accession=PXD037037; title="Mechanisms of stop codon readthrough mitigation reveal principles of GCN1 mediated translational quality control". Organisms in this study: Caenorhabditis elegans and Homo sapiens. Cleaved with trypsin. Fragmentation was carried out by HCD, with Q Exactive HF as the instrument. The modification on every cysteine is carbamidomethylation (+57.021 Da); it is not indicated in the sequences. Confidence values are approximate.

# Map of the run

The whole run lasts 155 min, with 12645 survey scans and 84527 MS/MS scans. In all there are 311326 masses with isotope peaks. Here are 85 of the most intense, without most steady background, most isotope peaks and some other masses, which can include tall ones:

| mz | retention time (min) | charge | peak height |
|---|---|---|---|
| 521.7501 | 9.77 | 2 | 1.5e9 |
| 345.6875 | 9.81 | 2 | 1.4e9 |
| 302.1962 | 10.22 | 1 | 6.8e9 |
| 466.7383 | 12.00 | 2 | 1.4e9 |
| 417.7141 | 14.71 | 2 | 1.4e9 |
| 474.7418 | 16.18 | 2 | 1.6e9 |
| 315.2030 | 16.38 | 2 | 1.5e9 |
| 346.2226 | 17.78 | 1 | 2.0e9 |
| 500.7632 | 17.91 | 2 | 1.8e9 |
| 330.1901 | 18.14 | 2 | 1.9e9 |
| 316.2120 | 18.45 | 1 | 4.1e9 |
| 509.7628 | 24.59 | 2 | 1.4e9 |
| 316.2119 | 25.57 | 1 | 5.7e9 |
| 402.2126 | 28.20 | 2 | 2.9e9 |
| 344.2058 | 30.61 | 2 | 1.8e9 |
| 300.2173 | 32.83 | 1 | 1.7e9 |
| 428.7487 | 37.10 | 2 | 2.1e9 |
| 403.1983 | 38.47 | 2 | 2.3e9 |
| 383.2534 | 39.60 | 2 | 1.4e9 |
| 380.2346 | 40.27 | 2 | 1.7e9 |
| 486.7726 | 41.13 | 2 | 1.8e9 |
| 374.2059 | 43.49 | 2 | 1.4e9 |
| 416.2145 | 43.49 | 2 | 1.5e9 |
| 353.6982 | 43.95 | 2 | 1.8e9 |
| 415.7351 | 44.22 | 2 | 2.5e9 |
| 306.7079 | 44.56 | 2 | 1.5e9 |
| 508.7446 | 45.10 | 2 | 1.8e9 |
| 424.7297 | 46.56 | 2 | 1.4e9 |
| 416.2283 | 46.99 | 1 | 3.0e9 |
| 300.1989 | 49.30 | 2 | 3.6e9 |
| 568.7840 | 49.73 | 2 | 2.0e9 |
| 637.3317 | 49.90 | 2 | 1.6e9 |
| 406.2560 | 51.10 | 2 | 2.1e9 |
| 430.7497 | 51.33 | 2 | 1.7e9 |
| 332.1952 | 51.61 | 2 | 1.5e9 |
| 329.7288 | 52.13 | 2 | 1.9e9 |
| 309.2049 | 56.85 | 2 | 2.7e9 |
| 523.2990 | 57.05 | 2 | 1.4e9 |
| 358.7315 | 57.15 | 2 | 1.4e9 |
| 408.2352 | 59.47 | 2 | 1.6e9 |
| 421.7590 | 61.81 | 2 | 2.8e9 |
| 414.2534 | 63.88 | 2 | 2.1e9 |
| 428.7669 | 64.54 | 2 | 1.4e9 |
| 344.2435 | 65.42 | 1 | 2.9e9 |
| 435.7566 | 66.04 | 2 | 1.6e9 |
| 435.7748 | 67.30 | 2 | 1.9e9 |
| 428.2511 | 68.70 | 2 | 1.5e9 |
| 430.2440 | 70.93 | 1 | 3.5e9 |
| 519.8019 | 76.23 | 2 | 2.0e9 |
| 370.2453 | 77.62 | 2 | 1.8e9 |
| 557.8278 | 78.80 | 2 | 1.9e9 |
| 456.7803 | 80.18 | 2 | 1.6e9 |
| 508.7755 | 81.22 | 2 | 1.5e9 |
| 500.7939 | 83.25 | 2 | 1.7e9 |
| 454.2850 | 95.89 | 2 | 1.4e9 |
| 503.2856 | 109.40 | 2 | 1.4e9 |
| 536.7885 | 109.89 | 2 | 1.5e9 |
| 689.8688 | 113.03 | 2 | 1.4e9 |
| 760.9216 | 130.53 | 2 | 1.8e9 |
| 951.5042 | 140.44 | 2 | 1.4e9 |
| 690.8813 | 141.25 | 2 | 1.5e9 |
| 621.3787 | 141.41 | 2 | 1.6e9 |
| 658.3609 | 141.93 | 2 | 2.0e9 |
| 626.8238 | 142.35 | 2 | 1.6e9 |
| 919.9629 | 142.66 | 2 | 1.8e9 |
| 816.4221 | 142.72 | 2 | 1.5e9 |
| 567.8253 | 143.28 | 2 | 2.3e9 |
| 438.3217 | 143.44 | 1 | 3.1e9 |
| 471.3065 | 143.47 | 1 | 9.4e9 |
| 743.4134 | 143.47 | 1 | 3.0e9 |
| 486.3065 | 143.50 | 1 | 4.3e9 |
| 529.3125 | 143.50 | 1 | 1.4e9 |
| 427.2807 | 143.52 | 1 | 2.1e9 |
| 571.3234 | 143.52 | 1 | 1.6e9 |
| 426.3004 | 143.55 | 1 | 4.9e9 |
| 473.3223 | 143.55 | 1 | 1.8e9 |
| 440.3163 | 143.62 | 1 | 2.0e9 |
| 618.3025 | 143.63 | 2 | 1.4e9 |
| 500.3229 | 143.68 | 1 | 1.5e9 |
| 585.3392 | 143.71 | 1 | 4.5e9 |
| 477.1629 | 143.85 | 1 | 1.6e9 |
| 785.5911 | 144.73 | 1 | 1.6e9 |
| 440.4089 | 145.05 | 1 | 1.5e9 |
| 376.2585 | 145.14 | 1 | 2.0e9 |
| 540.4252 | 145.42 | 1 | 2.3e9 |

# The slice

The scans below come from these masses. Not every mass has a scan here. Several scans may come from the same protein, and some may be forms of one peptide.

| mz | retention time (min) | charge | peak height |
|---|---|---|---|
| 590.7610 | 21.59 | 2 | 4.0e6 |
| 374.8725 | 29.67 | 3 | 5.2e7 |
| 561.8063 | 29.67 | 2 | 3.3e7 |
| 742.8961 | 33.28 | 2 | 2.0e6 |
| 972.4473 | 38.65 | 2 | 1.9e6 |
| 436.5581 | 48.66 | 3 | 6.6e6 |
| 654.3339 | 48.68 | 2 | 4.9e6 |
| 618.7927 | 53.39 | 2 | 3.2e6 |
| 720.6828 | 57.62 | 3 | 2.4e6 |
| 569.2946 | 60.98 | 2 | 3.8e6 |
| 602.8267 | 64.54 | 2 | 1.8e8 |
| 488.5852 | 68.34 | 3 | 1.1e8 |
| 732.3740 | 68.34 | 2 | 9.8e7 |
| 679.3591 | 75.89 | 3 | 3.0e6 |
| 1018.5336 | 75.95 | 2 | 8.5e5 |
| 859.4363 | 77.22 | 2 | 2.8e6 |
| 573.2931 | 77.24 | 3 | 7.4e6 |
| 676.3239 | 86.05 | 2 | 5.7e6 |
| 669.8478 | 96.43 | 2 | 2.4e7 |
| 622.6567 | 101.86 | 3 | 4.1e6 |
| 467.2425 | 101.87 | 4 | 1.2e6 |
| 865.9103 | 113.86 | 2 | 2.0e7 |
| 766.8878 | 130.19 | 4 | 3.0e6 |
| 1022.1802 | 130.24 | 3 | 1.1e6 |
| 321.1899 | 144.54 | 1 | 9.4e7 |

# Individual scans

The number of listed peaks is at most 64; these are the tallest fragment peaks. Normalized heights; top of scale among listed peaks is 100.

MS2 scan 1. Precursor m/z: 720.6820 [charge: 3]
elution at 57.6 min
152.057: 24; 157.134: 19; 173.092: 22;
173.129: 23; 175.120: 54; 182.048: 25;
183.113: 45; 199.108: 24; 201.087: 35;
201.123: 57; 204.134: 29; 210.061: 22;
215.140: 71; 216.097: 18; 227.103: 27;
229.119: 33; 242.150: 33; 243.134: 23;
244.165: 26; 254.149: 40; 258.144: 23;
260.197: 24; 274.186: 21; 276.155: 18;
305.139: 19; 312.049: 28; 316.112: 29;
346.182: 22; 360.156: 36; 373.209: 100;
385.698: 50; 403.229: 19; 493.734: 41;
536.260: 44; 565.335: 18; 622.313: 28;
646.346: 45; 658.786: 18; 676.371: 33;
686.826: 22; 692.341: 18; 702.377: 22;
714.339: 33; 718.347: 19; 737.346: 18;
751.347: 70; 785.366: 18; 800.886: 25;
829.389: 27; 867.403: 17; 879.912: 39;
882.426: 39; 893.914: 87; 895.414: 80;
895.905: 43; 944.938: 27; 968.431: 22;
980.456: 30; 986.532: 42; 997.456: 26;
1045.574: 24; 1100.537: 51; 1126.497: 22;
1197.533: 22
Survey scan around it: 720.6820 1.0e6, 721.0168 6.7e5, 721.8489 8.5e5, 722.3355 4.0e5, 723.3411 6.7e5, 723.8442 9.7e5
Peptide call: NRDRIDTDSAVEEVGEPEK via the M+1 peak [99%]
From: FK506-binding protein 5-like (CELE_F56D5.6, Q20881)
Peak identities: y(2) = 276.155 | y(3) = 373.209 | y(17)²⁺ = 944.938 | b(6)²⁺ = 385.698 | b(8)²⁺ = 493.734 | b(11)²⁺ = 622.313 | b(12)²⁺ = 686.826 | b(13)²⁺ = 751.347 | b(14)²⁺ = 800.886 | b(15)²⁺ = 829.389 | b(16)²⁺ = 893.914 | y(2)-H2O = 258.144 | p-H2O³⁺ = 714.339

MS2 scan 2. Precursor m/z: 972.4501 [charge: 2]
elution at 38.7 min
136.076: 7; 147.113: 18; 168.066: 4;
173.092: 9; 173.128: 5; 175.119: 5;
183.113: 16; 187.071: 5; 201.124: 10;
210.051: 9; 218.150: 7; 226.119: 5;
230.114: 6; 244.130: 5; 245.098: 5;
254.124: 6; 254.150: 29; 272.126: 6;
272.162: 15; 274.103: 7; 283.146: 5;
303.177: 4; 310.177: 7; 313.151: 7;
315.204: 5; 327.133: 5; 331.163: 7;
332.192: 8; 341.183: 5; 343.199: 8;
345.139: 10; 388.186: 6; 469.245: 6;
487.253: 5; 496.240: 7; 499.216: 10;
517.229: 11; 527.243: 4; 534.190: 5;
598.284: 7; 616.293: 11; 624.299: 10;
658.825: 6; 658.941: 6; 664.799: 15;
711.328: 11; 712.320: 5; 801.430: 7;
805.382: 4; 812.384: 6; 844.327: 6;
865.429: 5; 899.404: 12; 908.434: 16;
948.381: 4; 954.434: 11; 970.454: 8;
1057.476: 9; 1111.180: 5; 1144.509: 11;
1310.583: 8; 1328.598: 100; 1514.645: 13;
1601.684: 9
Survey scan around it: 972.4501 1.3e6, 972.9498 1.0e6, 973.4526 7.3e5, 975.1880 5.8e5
Peptide call: VTAASGEPSSSASTSQDAYK [99%]
From: TOM1-like protein 2 (tmyb-1, Q95QX5)
Peak identities: y(1) = 147.113 | y(2) = 310.177 | y(4) = 496.240 | y(5) = 624.299 | y(6) = 711.328 | y(7) = 812.384 | y(8) = 899.404 | y(9) = 970.454 | y(10) = 1057.476 | y(11) = 1144.509 | y(13) = 1328.598 | y(13)²⁺ = 664.799 | y(15) = 1514.645 | y(16) = 1601.684 | b(2) = 201.124 | b(3) = 272.162 | b(4) = 343.199 | b(6) = 487.253 | b(7) = 616.293 | y(13)-H2O = 1310.583 | b(2)-H2O = 183.113 | b(3)-H2O = 254.150 | b(6)-H2O = 469.245 | b(7)-H2O = 598.284 | a(2) = 173.128 | a(4) = 315.204 | int(TA) = 173.092 | int(GE) = 187.071 | int(TAA-H2O) = 226.119 | int(AAS) = 230.114 | int(TAA) = 244.130 | int(PSS) = 272.126 | int(SGE) = 274.103 | int(TAAS) = 331.163 | int(ASGE) = 345.139 | int(PSSSAS) = 517.229 | immonium Y = 136.076

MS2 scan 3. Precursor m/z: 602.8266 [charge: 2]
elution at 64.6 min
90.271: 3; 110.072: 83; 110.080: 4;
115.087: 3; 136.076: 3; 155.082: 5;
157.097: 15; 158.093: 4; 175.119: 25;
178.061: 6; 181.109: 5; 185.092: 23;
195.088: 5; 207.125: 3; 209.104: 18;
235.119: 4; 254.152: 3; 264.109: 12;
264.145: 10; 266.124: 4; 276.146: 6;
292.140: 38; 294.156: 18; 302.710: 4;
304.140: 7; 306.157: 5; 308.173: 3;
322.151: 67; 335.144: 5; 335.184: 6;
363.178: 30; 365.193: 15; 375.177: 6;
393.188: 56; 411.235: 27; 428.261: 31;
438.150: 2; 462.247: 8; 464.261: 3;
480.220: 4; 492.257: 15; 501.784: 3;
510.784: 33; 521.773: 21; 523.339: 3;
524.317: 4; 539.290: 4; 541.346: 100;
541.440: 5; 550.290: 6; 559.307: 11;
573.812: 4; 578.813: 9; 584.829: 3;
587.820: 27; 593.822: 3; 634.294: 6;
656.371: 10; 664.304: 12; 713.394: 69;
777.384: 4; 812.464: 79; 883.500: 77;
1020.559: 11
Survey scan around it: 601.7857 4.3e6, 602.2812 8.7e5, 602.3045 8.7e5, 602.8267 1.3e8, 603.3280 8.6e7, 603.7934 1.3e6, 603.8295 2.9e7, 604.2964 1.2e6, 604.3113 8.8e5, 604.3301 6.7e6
Peptide call: no reliable match

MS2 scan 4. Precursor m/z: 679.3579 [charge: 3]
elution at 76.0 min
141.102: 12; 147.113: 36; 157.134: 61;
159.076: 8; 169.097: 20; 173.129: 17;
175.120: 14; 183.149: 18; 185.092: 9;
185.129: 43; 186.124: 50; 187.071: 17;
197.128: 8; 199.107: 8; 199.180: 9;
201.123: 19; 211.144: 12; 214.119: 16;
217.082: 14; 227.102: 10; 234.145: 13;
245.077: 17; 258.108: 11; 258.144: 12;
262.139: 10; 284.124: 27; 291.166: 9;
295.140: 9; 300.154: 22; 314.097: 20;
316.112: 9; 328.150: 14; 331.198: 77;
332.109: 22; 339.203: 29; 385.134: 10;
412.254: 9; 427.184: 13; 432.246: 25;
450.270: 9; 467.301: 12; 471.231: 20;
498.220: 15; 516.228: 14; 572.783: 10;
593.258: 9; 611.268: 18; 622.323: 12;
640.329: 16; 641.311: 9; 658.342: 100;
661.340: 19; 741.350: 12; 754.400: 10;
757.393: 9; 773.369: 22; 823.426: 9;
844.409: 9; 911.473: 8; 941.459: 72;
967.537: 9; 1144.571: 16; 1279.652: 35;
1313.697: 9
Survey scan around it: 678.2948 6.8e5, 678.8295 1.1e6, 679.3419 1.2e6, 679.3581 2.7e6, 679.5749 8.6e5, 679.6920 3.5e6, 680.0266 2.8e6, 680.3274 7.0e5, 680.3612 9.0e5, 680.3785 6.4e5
Peptide call: IADESLKPIQPADPETPSK [99%]
From: FK506-binding protein 5-like (CELE_F56D5.6, Q20881)
Peak identities: y(1) = 147.113 | y(2) = 234.145 | y(3) = 331.198 | y(4) = 432.246 | y(6) = 658.342 | y(7) = 773.369 | y(8) = 844.409 | y(9) = 941.459 | y(9)²⁺ = 471.231 | y(12) = 1279.652 | y(12)²⁺ = 640.329 | b(2) = 185.129 | b(3) = 300.154 | b(5) = 516.228 | b(9) = 967.537 | y(6)-NH3 = 641.311 | b(5)-H2O = 498.220 | a(2) = 157.134 | int(PA-CO) = 141.102 | int(AD-CO) = 159.076 | int(PA) = 169.097 | int(SL-CO) = 173.129 | int(PI-CO) = 183.149 | int(PS) = 185.092 | int(AD) = 187.071 | int(TP) = 199.107 | int(SL) = 201.123 | int(PI) = 211.144 | int(ES) = 217.082 | int(PE) = 227.102 | int(DE) = 245.077 | int(PAD) = 284.124 | int(DES-H2O) = 314.097 | int(ADE) = 316.112 | int(PET) = 328.150 | int(DES) = 332.109 | int(PIQ) = 339.203 | int(KPIQ) = 467.301 | int(PADPET) = 611.268 | int(PIQPAD) = 622.323

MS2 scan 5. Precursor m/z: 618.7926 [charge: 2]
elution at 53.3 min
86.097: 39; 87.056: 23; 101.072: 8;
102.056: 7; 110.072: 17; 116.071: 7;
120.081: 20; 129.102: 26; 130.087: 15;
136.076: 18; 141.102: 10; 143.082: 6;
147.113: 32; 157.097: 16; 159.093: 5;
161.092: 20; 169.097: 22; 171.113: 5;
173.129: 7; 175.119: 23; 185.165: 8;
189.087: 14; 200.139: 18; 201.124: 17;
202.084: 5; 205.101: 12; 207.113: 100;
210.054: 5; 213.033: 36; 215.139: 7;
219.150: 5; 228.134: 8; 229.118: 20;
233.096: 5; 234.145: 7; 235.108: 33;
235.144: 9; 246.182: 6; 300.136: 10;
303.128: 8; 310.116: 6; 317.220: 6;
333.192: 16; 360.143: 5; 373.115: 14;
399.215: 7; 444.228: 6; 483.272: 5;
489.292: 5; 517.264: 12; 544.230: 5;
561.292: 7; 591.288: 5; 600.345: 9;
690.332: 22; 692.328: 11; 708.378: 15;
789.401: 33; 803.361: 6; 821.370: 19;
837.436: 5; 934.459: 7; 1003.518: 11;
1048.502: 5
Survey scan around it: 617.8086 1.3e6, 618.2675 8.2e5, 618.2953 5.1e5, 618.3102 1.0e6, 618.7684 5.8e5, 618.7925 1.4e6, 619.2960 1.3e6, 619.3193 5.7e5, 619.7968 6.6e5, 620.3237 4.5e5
Peptide call: TSNIETEEWK [99%]
From: Protein SEC13 homolog (npp-20, Q9N4A7)
Peak identities: y(1) = 147.113 | y(2) = 333.192 | y(4) = 591.288 | y(5) = 692.328 | y(6) = 821.370 | y(7) = 934.459 | y(8) = 1048.502 | b(2) = 189.087 | b(3) = 303.128 | y(1)-H2O = 129.102 | y(1)-NH3 = 130.087 | y(3)-H2O = 444.228 | y(6)-H2O = 803.361 | a(2) = 161.092 | int(ETE) = 360.143 | immonium L/I = 86.097 | immonium N = 87.056 | immonium E = 102.056 | immonium W = 159.093

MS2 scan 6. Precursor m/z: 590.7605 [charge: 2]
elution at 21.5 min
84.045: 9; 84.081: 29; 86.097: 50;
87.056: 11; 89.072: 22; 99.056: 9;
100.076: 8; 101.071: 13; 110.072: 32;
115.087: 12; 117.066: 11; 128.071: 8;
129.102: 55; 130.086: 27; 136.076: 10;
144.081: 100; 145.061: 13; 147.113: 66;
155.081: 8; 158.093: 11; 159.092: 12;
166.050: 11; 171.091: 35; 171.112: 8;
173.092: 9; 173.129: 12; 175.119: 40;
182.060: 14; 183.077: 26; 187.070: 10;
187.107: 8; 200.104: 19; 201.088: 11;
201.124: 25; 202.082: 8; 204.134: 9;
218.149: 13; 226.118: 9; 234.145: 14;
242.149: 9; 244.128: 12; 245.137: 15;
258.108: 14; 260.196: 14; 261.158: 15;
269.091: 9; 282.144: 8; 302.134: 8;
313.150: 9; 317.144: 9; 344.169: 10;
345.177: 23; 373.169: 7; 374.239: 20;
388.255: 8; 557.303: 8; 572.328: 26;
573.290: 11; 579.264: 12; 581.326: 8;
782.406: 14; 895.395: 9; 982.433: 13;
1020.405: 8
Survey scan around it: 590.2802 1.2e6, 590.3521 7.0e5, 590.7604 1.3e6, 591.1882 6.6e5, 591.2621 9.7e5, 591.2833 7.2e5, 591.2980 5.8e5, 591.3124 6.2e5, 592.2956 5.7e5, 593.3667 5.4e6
Peptide call: unassigned

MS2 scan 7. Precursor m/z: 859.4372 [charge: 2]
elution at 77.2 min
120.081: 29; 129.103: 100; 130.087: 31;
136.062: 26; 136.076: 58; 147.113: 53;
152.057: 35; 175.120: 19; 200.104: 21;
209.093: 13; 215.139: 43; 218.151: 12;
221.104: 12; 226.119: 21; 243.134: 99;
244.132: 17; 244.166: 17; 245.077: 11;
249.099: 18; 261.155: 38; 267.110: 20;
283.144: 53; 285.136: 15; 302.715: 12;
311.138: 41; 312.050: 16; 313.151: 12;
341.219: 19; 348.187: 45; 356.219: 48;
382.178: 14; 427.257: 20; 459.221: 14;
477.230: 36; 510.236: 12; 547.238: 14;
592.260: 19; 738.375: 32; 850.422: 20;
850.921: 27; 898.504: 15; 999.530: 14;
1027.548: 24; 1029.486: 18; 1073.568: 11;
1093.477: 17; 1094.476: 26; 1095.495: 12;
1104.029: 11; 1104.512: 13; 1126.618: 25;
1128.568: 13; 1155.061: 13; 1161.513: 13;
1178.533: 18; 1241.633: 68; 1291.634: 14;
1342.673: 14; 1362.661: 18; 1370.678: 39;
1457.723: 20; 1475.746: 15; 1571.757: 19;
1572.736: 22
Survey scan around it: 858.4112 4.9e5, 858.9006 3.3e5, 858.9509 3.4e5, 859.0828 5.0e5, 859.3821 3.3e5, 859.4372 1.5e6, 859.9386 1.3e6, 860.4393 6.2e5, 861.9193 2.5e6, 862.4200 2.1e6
Peptide call: IELAISRDEVDESNK [99%]
From: FK506-binding protein 5-like (CELE_F56D5.6, Q20881)
Peak identities: y(1) = 147.113 | y(2) = 261.155 | y(3) = 348.187 | y(4) = 477.230 | y(5) = 592.260 | y(10) = 1178.533 | y(11) = 1291.634 | y(12) = 1362.661 | y(13) = 1475.746 | y(13)²⁺ = 738.375 | b(2) = 243.134 | b(3) = 356.219 | b(4) = 427.257 | b(8) = 898.504 | b(9) = 1027.548 | b(10) = 1126.618 | b(11) = 1241.633 | b(12) = 1370.678 | b(13) = 1457.723 | b(14) = 1571.757 | y(1)-H2O = 129.103 | y(1)-NH3 = 130.087 | y(2)-NH3 = 244.132 | y(4)-H2O = 459.221 | y(10)-NH3 = 1161.513 | a(2) = 215.139 | p-H2O²⁺ = 850.422 | p-NH3²⁺ = 850.921 | int(DE) = 245.077

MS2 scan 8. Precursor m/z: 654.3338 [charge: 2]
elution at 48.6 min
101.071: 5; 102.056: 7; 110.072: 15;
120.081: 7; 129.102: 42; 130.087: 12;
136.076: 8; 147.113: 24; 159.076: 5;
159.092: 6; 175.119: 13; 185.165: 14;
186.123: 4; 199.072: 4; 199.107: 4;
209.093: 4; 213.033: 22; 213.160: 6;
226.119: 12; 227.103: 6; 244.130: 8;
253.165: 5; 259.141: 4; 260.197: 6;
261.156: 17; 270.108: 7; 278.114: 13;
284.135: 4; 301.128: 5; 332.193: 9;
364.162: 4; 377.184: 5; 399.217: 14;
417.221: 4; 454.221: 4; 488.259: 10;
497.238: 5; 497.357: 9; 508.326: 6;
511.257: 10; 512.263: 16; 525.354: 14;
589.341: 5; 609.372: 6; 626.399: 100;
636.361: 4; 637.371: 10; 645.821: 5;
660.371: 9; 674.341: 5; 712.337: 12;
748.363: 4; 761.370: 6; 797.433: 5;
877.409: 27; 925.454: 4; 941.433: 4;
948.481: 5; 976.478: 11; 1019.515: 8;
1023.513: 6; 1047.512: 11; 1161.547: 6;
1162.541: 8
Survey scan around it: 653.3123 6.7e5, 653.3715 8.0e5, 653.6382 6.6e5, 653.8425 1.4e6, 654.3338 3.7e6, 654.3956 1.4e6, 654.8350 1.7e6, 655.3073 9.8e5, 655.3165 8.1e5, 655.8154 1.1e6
Peptide call: LRDEFSEVANK [99%]
From: Protein-tyrosine phosphatase (CELE_F47B3.7, O01556)
Peak identities: y(1) = 147.113 | y(2) = 261.156 | y(3) = 332.193 | b(6) = 748.363 | b(7) = 877.409 | b(8) = 976.478 | b(9) = 1047.512 | b(10) = 1161.547 | y(1)-H2O = 129.102 | y(1)-NH3 = 130.087 | y(2)-NH3 = 244.130 | b(2)-NH3 = 253.165 | b(4)-NH3 = 497.238 | a(8) = 948.481 | a(9) = 1019.515 | p-NH3²⁺ = 645.821 | immonium E = 102.056 | immonium F = 120.081 | b(10) isotope = 1162.541

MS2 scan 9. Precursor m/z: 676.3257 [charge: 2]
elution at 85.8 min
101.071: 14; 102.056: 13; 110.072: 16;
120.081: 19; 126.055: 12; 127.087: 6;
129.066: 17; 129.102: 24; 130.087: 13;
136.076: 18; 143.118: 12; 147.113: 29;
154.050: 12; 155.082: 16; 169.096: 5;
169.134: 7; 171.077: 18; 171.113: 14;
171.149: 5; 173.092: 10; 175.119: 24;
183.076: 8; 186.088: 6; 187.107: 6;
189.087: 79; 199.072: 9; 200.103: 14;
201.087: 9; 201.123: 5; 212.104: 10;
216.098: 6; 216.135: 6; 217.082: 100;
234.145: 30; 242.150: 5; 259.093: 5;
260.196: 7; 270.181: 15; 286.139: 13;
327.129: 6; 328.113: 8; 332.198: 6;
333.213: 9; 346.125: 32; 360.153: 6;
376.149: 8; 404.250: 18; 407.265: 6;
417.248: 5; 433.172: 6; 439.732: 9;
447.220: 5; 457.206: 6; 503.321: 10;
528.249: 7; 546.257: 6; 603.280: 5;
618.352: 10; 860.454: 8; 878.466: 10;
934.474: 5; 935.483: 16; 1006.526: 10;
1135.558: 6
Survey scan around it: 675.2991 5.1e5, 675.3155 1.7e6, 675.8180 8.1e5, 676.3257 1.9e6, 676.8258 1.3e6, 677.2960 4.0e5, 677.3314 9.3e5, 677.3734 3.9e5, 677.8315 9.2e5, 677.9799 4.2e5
Peptide call: SEEAGP(ox)FDVAVSK [75%]
From: KASH (Klarsicht/ANC-1/Syne Homology) Domain Protein (kdp-1, Q95PZ1), if the peptide is right
Peak identities: y(1) = 147.113 | y(2) = 234.145 | y(3) = 333.213 | y(4) = 404.250 | y(5) = 503.321 | y(6) = 618.352 | y(8) = 878.466 | y(8)²⁺ = 439.732 | y(9) = 935.483 | y(10) = 1006.526 | y(11) = 1135.558 | b(2) = 217.082 | b(3) = 346.125 | y(1)-H2O = 129.102 | y(1)-NH3 = 130.087 | y(2)-H2O = 216.135 | y(8)-H2O = 860.454 | b(2)-H2O = 199.072 | b(3)-H2O = 328.113 | a(2) = 189.087 | int(AG-CO) = 101.071 | int(AG) = 129.066 | int(VA-CO) = 143.118 | int(VS-H2O) = 169.096 | int(GP(ox)) = 171.077 | int(VA) = 171.113 | int(EA-CO) = 173.092 | int(EA-H2O) = 183.076 | int(VS) = 187.107 | int(EA) = 201.087 | int(EE) = 259.093 | int(VAV) = 270.181 | int(DVA) = 286.139 | int(P(ox)FD) = 376.149 | int(GP(ox)FD) = 433.172 | int(P(ox)FDVA) = 546.257 | immonium E = 102.056 | immonium F = 120.081

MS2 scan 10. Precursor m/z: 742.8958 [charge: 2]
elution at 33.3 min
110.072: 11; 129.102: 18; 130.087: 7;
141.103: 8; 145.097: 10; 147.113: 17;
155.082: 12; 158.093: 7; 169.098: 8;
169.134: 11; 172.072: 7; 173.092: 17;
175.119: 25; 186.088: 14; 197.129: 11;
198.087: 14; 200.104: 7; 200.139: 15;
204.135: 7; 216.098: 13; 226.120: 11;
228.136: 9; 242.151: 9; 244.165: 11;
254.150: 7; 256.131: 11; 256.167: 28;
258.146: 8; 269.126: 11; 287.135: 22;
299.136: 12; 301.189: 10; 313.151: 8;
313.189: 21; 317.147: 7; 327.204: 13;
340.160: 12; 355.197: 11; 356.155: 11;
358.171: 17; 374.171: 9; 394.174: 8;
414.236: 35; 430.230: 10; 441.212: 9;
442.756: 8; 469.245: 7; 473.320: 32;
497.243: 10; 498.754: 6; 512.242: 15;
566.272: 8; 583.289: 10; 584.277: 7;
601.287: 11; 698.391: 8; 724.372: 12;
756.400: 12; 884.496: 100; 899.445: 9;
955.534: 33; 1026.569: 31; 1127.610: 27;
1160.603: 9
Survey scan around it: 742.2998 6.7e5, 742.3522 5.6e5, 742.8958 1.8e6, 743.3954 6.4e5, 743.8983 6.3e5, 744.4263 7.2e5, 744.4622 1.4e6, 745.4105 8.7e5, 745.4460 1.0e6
Peptide call: TANATAAPGAADGLRK [99%]
From: GB1/RHD3-type G domain-containing protein (atln-1, Q9BMU4)
Peak identities: y(1) = 147.113 | y(4) = 473.320 | y(9) = 884.496 | y(9)²⁺ = 442.756 | y(10) = 955.534 | y(11) = 1026.569 | y(12) = 1127.610 | b(2) = 173.092 | b(3) = 287.135 | b(4) = 358.171 | b(7) = 601.287 | y(1)-H2O = 129.102 | y(1)-NH3 = 130.087 | b(2)-H2O = 155.082 | b(3)-H2O = 269.126 | b(4)-H2O = 340.160 | b(5)-H2O = 441.212 | b(6)-H2O = 512.242 | b(7)-H2O = 583.289 | a(2) = 145.097 | int(AP-CO) = 141.103 | int(AN-CO) = 158.093 | int(AP) = 169.098 | int(AN) = 186.088 | int(GAA) = 200.104 | int(APG) = 226.120

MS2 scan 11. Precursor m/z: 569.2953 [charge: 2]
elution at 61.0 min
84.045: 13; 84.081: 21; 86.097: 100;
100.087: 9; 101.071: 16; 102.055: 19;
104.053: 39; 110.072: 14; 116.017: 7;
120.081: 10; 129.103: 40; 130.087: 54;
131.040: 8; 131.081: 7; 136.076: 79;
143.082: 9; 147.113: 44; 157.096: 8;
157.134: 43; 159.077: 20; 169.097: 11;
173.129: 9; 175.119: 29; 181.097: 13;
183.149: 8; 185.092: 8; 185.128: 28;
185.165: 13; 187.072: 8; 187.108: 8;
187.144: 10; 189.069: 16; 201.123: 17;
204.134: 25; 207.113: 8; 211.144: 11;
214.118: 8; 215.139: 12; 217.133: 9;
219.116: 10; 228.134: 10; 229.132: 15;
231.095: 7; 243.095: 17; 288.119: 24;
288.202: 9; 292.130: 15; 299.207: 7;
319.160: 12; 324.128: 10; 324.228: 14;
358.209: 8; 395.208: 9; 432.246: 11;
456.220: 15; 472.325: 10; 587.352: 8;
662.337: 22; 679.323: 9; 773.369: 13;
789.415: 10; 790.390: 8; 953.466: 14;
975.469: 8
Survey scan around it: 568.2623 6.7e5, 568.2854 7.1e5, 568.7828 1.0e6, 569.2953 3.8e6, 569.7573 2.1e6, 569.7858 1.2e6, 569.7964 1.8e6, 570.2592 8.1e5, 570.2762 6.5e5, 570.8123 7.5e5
Peptide call: LAYQTELDGK [99%]
From: Uncharacterized protein F07F6.4 (F07F6.4, Q09531)
Peak identities: y(1) = 147.113 | y(2) = 204.134 | y(3) = 319.160 | y(4) = 432.246 | y(6) = 662.337 | y(7) = 790.390 | y(8) = 953.466 | b(2) = 185.128 | y(1)-H2O = 129.103 | y(1)-NH3 = 130.087 | y(2)-NH3 = 187.108 | y(7)-NH3 = 773.369 | a(2) = 157.134 | int(YQ) = 292.130 | immonium E-H2O = 84.045 | immonium K-NH3 = 84.081 | immonium L/I = 86.097 | immonium Q = 101.071 | immonium E = 102.055 | immonium Y = 136.076

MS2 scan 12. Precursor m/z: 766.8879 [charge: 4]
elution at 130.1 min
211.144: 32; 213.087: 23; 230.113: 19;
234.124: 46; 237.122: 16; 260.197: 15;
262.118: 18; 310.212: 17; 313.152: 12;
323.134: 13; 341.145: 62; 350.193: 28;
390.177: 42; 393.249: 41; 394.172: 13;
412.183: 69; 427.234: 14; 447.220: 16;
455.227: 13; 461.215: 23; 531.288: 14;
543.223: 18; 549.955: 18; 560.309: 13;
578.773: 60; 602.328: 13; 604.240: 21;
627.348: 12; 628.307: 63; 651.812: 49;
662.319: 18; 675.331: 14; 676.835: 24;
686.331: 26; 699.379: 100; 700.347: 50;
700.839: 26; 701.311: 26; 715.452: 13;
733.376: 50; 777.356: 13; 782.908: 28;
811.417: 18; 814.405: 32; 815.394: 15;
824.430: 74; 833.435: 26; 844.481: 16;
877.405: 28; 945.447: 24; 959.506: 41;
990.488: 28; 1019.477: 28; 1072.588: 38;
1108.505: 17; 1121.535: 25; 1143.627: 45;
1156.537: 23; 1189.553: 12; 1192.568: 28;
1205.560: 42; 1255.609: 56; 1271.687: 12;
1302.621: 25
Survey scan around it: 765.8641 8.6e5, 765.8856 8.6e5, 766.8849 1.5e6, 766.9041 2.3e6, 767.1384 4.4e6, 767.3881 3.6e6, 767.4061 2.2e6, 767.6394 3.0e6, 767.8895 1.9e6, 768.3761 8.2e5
Peptide call: PEHQAVDIEHVPIVTPPPYMDPANAQAK [99%]
From: LITAF domain-containing protein (CELE_T04C12.11, F5GUG4)
Peak identities: y(5) = 531.288 | y(6) = 602.328 | y(7) = 699.379 | y(7)²⁺ = 350.193 | y(8) = 814.405 | y(9) = 945.447 | y(10) = 1108.505 | y(11) = 1205.560 | y(12) = 1302.621 | y(12)²⁺ = 651.812 | b(6) = 662.319 | b(7) = 777.356 | b(9) = 1019.477 | b(10) = 1156.537 | b(10)²⁺ = 578.773 | b(11) = 1255.609 | b(11)²⁺ = 628.307 | b(12)²⁺ = 676.835 | b(13)²⁺ = 733.376 | b(14)²⁺ = 782.908 | b(15)²⁺ = 833.435 | b(15)-H2O²⁺ = 824.430 | int(PI) = 211.144 | int(DP) = 213.087 | int(VPI) = 310.212 | int(PPPY) = 455.227 | int(PPYMD) = 604.240
Another precursor seems to contribute: NFQALDEGDIAVLK (2+), giving y(2) = 260.197 | b(2) = 262.118 | b(3) = 390.177 | b(4) = 461.215 | y(8) = 844.481 | y(9) = 959.506 | y(10) = 1072.588 | y(11) = 1143.627 | y(12) = 1271.687

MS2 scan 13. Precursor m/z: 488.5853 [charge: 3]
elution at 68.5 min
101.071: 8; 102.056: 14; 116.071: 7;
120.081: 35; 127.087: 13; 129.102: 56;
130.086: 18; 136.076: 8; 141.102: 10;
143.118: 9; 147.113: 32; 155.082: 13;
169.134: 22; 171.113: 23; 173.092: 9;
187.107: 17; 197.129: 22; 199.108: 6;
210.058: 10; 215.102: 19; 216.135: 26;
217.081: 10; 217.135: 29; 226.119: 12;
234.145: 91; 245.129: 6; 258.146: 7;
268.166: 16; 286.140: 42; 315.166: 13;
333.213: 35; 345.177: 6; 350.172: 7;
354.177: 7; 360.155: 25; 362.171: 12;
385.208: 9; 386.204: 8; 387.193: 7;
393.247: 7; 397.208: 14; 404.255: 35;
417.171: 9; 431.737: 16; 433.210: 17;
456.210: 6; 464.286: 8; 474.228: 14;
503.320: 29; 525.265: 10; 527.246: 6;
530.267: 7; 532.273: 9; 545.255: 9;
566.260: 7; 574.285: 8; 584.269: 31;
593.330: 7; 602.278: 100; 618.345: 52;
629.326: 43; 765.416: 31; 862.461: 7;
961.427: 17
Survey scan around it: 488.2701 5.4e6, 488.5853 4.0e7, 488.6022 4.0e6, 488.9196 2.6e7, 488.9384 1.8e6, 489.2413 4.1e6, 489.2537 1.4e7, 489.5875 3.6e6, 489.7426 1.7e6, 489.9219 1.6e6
Peptide call: KSEEAGPFDVAVSK [99%]
From: KASH (Klarsicht/ANC-1/Syne Homology) Domain Protein (kdp-1, Q95PZ1)
Peak identities: y(1) = 147.113 | y(2) = 234.145 | y(3) = 333.213 | y(4) = 404.255 | y(5) = 503.320 | y(6) = 618.345 | y(7) = 765.416 | y(8) = 862.461 | y(8)²⁺ = 431.737 | b(2) = 216.135 | b(3) = 345.177 | b(3)²⁺ = 173.092 | b(5) = 545.255 | b(6) = 602.278 | b(7)²⁺ = 350.172 | b(9) = 961.427 | y(1)-H2O = 129.102 | y(1)-NH3 = 130.086 | b(2)-NH3 = 199.108 | b(4)-H2O = 456.210 | b(5)-H2O = 527.246 | b(6)-H2O = 584.269 | a(6) = 574.285 | int(GP-CO) = 127.087 | int(VA-CO) = 143.118 | int(GP) = 155.082 | int(VA) = 171.113 | int(VS) = 187.107 | int(DV) = 215.102 | int(SE) = 217.081 | int(PF-CO) = 217.135 | int(AGP) = 226.119 | int(PF) = 245.129 | int(AVS) = 258.146 | int(DVA) = 286.140 | int(PFD) = 360.155 | int(FDV) = 362.171 | int(DVAV) = 385.208 | int(FDVA) = 433.210 | int(PFDVAV) = 629.326 | immonium E = 102.056 | immonium F = 120.081

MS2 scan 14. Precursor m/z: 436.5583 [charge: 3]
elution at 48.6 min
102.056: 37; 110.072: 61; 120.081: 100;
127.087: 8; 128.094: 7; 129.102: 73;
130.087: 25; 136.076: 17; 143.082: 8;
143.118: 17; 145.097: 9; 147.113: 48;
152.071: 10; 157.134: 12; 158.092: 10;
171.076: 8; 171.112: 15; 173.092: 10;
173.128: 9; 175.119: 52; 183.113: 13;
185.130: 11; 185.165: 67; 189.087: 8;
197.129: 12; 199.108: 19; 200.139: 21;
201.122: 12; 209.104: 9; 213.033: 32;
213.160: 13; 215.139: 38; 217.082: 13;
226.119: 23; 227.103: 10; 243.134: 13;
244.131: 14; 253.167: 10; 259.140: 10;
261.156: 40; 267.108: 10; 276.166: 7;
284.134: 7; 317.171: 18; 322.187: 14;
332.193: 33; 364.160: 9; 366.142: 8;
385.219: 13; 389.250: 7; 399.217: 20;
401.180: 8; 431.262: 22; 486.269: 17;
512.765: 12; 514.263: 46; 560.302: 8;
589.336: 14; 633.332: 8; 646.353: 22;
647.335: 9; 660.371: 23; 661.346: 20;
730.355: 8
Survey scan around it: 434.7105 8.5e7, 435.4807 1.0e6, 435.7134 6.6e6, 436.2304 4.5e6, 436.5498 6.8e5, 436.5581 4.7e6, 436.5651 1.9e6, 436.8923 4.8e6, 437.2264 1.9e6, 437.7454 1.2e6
Same neutral mass as scan 8, in a different charge state and at about the same time. Recurring here: that scan's y(1), y(2) and y(3).
Peptide call: LRDEFSEVANK [99%]
From: Protein-tyrosine phosphatase (CELE_F47B3.7, O01556)
Peak identities: y(1) = 147.113 | y(2) = 261.156 | y(3) = 332.193 | y(4) = 431.262 | y(5) = 560.302 | y(6) = 647.335 | b(3) = 385.219 | b(4) = 514.263 | y(1)-H2O = 129.102 | y(1)-NH3 = 130.087 | y(2)-NH3 = 244.131 | b(2)-NH3 = 253.167 | b(2)-NH3²⁺ = 127.087 | b(6)-H2O = 730.355 | a(4) = 486.269 | int(RDE) = 401.180 | immonium E = 102.056 | immonium F = 120.081

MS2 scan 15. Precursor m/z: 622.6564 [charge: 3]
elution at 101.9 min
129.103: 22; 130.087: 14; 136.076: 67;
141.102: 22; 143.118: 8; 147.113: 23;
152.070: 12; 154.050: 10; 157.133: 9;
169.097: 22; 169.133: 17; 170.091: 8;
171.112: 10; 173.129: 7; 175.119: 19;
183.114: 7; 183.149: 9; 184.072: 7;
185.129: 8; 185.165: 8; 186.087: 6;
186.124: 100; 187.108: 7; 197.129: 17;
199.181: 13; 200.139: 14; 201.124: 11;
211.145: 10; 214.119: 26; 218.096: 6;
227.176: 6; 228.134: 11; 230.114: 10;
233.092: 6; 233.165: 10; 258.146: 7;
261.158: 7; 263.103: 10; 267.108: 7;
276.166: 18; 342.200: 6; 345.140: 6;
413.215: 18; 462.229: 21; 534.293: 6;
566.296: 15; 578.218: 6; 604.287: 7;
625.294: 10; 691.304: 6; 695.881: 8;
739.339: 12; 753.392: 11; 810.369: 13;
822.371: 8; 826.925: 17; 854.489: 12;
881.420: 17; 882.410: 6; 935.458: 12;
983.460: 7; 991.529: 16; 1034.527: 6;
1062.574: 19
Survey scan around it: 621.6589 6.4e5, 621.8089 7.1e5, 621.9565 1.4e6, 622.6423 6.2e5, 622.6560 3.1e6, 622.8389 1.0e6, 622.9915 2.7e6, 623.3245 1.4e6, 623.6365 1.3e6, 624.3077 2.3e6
Peptide call: NVFDTQVAHSLLQHEK [99%]
From: Egalitarian protein homolog (egal-1, Q17902)
Peak identities: y(1) = 147.113 | y(3) = 413.215 | y(8) = 991.529 | y(9) = 1062.574 | y(12)²⁺ = 695.881 | y(13)²⁺ = 753.392 | y(14)²⁺ = 826.925 | b(2) = 214.119 | y(1)-H2O = 129.103 | y(1)-NH3 = 130.087 | y(2)-H2O = 258.146 | a(2) = 186.124 | int(DTQ) = 345.140

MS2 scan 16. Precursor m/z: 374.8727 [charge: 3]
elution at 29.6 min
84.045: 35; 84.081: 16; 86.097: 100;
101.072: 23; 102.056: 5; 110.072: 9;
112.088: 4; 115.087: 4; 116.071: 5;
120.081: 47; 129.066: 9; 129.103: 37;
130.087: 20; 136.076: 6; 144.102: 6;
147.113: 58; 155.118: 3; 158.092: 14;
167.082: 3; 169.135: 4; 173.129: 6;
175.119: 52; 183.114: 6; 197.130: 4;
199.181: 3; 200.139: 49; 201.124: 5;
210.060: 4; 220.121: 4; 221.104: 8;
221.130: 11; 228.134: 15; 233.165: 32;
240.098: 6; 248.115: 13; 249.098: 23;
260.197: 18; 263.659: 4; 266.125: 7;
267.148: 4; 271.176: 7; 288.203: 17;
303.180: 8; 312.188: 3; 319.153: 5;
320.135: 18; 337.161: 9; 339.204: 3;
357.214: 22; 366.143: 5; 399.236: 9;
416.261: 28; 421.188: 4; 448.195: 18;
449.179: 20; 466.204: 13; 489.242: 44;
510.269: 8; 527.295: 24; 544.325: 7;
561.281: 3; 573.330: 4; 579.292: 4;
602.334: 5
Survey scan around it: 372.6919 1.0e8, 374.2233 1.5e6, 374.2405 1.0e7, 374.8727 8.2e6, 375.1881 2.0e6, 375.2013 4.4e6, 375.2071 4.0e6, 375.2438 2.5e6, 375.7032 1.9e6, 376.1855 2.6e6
Peptide call: QHAELQQLR [99%]
From: GB1/RHD3-type G domain-containing protein (atln-1, Q9BMU4)
Peak identities: y(1) = 175.119 | y(2) = 288.203 | y(3) = 416.261 | y(4) = 544.325 | b(2) = 266.125 | b(3) = 337.161 | b(4) = 466.204 | b(5) = 579.292 | y(1)-NH3 = 158.092 | y(2)-NH3 = 271.176 | y(3)-NH3 = 399.236 | y(4)-NH3 = 527.295 | b(2)-H2O = 248.115 | b(2)-NH3 = 249.098 | b(3)-H2O = 319.153 | b(3)-NH3 = 320.135 | b(4)-H2O = 448.195 | b(4)-NH3 = 449.179 | b(5)-H2O = 561.281 | a(1) = 101.072 | immonium E-H2O = 84.045 | immonium L/I = 86.097 | immonium E = 102.056 | immonium H = 110.072 | immonium R-NH3 = 112.088

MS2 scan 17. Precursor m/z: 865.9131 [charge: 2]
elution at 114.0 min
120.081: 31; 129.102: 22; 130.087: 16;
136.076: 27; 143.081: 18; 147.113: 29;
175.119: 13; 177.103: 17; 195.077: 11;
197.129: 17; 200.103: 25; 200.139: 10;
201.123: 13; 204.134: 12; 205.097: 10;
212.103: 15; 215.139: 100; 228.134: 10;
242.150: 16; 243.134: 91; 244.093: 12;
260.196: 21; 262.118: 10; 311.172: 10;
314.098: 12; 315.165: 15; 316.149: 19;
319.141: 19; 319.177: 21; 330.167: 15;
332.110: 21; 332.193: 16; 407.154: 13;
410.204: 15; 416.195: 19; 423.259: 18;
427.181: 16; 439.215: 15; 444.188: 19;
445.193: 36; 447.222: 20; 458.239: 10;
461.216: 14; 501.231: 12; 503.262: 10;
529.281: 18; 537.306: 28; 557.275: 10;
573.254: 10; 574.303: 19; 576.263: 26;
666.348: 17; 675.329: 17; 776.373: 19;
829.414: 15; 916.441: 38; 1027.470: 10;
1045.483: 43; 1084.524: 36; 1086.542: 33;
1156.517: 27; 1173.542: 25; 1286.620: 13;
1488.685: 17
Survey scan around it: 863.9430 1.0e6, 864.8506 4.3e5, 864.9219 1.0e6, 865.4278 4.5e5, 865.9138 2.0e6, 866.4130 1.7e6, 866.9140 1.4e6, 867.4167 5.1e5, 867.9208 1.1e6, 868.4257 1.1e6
Peptide call: LESDLQESYENYLK [99%]
From: GB1/RHD3-type G domain-containing protein (atln-1, Q9BMU4)
Peak identities: y(1) = 147.113 | y(2) = 260.196 | y(3) = 423.259 | y(4) = 537.306 | y(5) = 666.348 | y(6) = 829.414 | y(7) = 916.441 | y(8) = 1045.483 | y(9) = 1173.542 | y(10) = 1286.620 | y(12) = 1488.685 | b(2) = 243.134 | b(3) = 330.167 | b(4) = 445.193 | y(1)-H2O = 129.102 | y(1)-NH3 = 130.087 | y(8)-H2O = 1027.470 | y(9)-NH3 = 1156.517 | b(4)-H2O = 427.181 | a(2) = 215.139 | int(LQ) = 242.150 | int(EN) = 244.093 | int(ESD-H2O) = 314.098 | int(SDL) = 316.149 | int(ESD) = 332.110 | int(YEN) = 407.154 | immonium Y = 136.076

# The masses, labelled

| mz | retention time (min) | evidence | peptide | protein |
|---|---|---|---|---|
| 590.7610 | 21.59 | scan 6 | unknown | - |
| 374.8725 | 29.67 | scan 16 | QHAELQQLR | atln-1 |
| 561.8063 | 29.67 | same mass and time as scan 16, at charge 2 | QHAELQQLR | atln-1 |
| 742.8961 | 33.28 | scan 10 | TANATAAPGAADGLRK | atln-1 |
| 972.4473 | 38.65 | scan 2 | VTAASGEPSSSASTSQDAYK | tmyb-1 |
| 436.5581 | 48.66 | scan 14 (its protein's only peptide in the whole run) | LRDEFSEVANK | Protein-tyrosine phosphatase (O01556) (rests on one peptide) |
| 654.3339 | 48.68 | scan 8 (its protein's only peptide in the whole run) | LRDEFSEVANK | Protein-tyrosine phosphatase (O01556) (rests on one peptide) |
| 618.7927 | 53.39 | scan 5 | TSNIETEEWK | npp-20 |
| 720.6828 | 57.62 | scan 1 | NRDRIDTDSAVEEVGEPEK via the M+1 peak | FK506-binding protein 5-like (Q20881) |
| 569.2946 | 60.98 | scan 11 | LAYQTELDGK | F07F6.4 |
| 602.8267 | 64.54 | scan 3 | unknown | - |
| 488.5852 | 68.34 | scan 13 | KSEEAGPFDVAVSK | kdp-1 |
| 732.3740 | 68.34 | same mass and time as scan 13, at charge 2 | KSEEAGPFDVAVSK | kdp-1 |
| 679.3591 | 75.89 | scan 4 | IADESLKPIQPADPETPSK | FK506-binding protein 5-like (Q20881) |
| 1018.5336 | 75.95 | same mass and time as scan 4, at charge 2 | IADESLKPIQPADPETPSK | FK506-binding protein 5-like (Q20881) |
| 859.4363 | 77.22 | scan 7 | IELAISRDEVDESNK | FK506-binding protein 5-like (Q20881) |
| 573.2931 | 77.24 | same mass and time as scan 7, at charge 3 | IELAISRDEVDESNK | FK506-binding protein 5-like (Q20881) |
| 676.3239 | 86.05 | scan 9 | SEEAGP(ox)FDVAVSK (uncertain) | kdp-1, if the peptide is right |
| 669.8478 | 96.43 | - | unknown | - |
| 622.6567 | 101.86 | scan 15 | NVFDTQVAHSLLQHEK | egal-1 |
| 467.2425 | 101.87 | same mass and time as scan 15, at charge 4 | NVFDTQVAHSLLQHEK | egal-1 |
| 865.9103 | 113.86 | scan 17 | LESDLQESYENYLK | atln-1 |
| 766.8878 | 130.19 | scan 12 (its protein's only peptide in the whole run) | PEHQAVDIEHVPIVTPPPYMDPANAQAK | LITAF domain-containing protein (F5GUG4) (rests on one peptide) |
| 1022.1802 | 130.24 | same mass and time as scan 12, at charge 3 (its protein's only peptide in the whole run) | PEHQAVDIEHVPIVTPPPYMDPANAQAK | LITAF domain-containing protein (F5GUG4) (rests on one peptide) |
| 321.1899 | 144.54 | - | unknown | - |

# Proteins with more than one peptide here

- Scans 1, 4 and 7: 3 peptides of FK506-binding protein 5-like (CELE_F56D5.6, Q20881). These scans cover residues 228-242, 270-288 and 395-413 of its 449 residues.
- Scans 10, 16 and 17: 3 peptides of GB1/RHD3-type G domain-containing protein (atln-1, Q9BMU4). These scans cover residues 257-265, 432-445 and 556-571 of its 573 residues.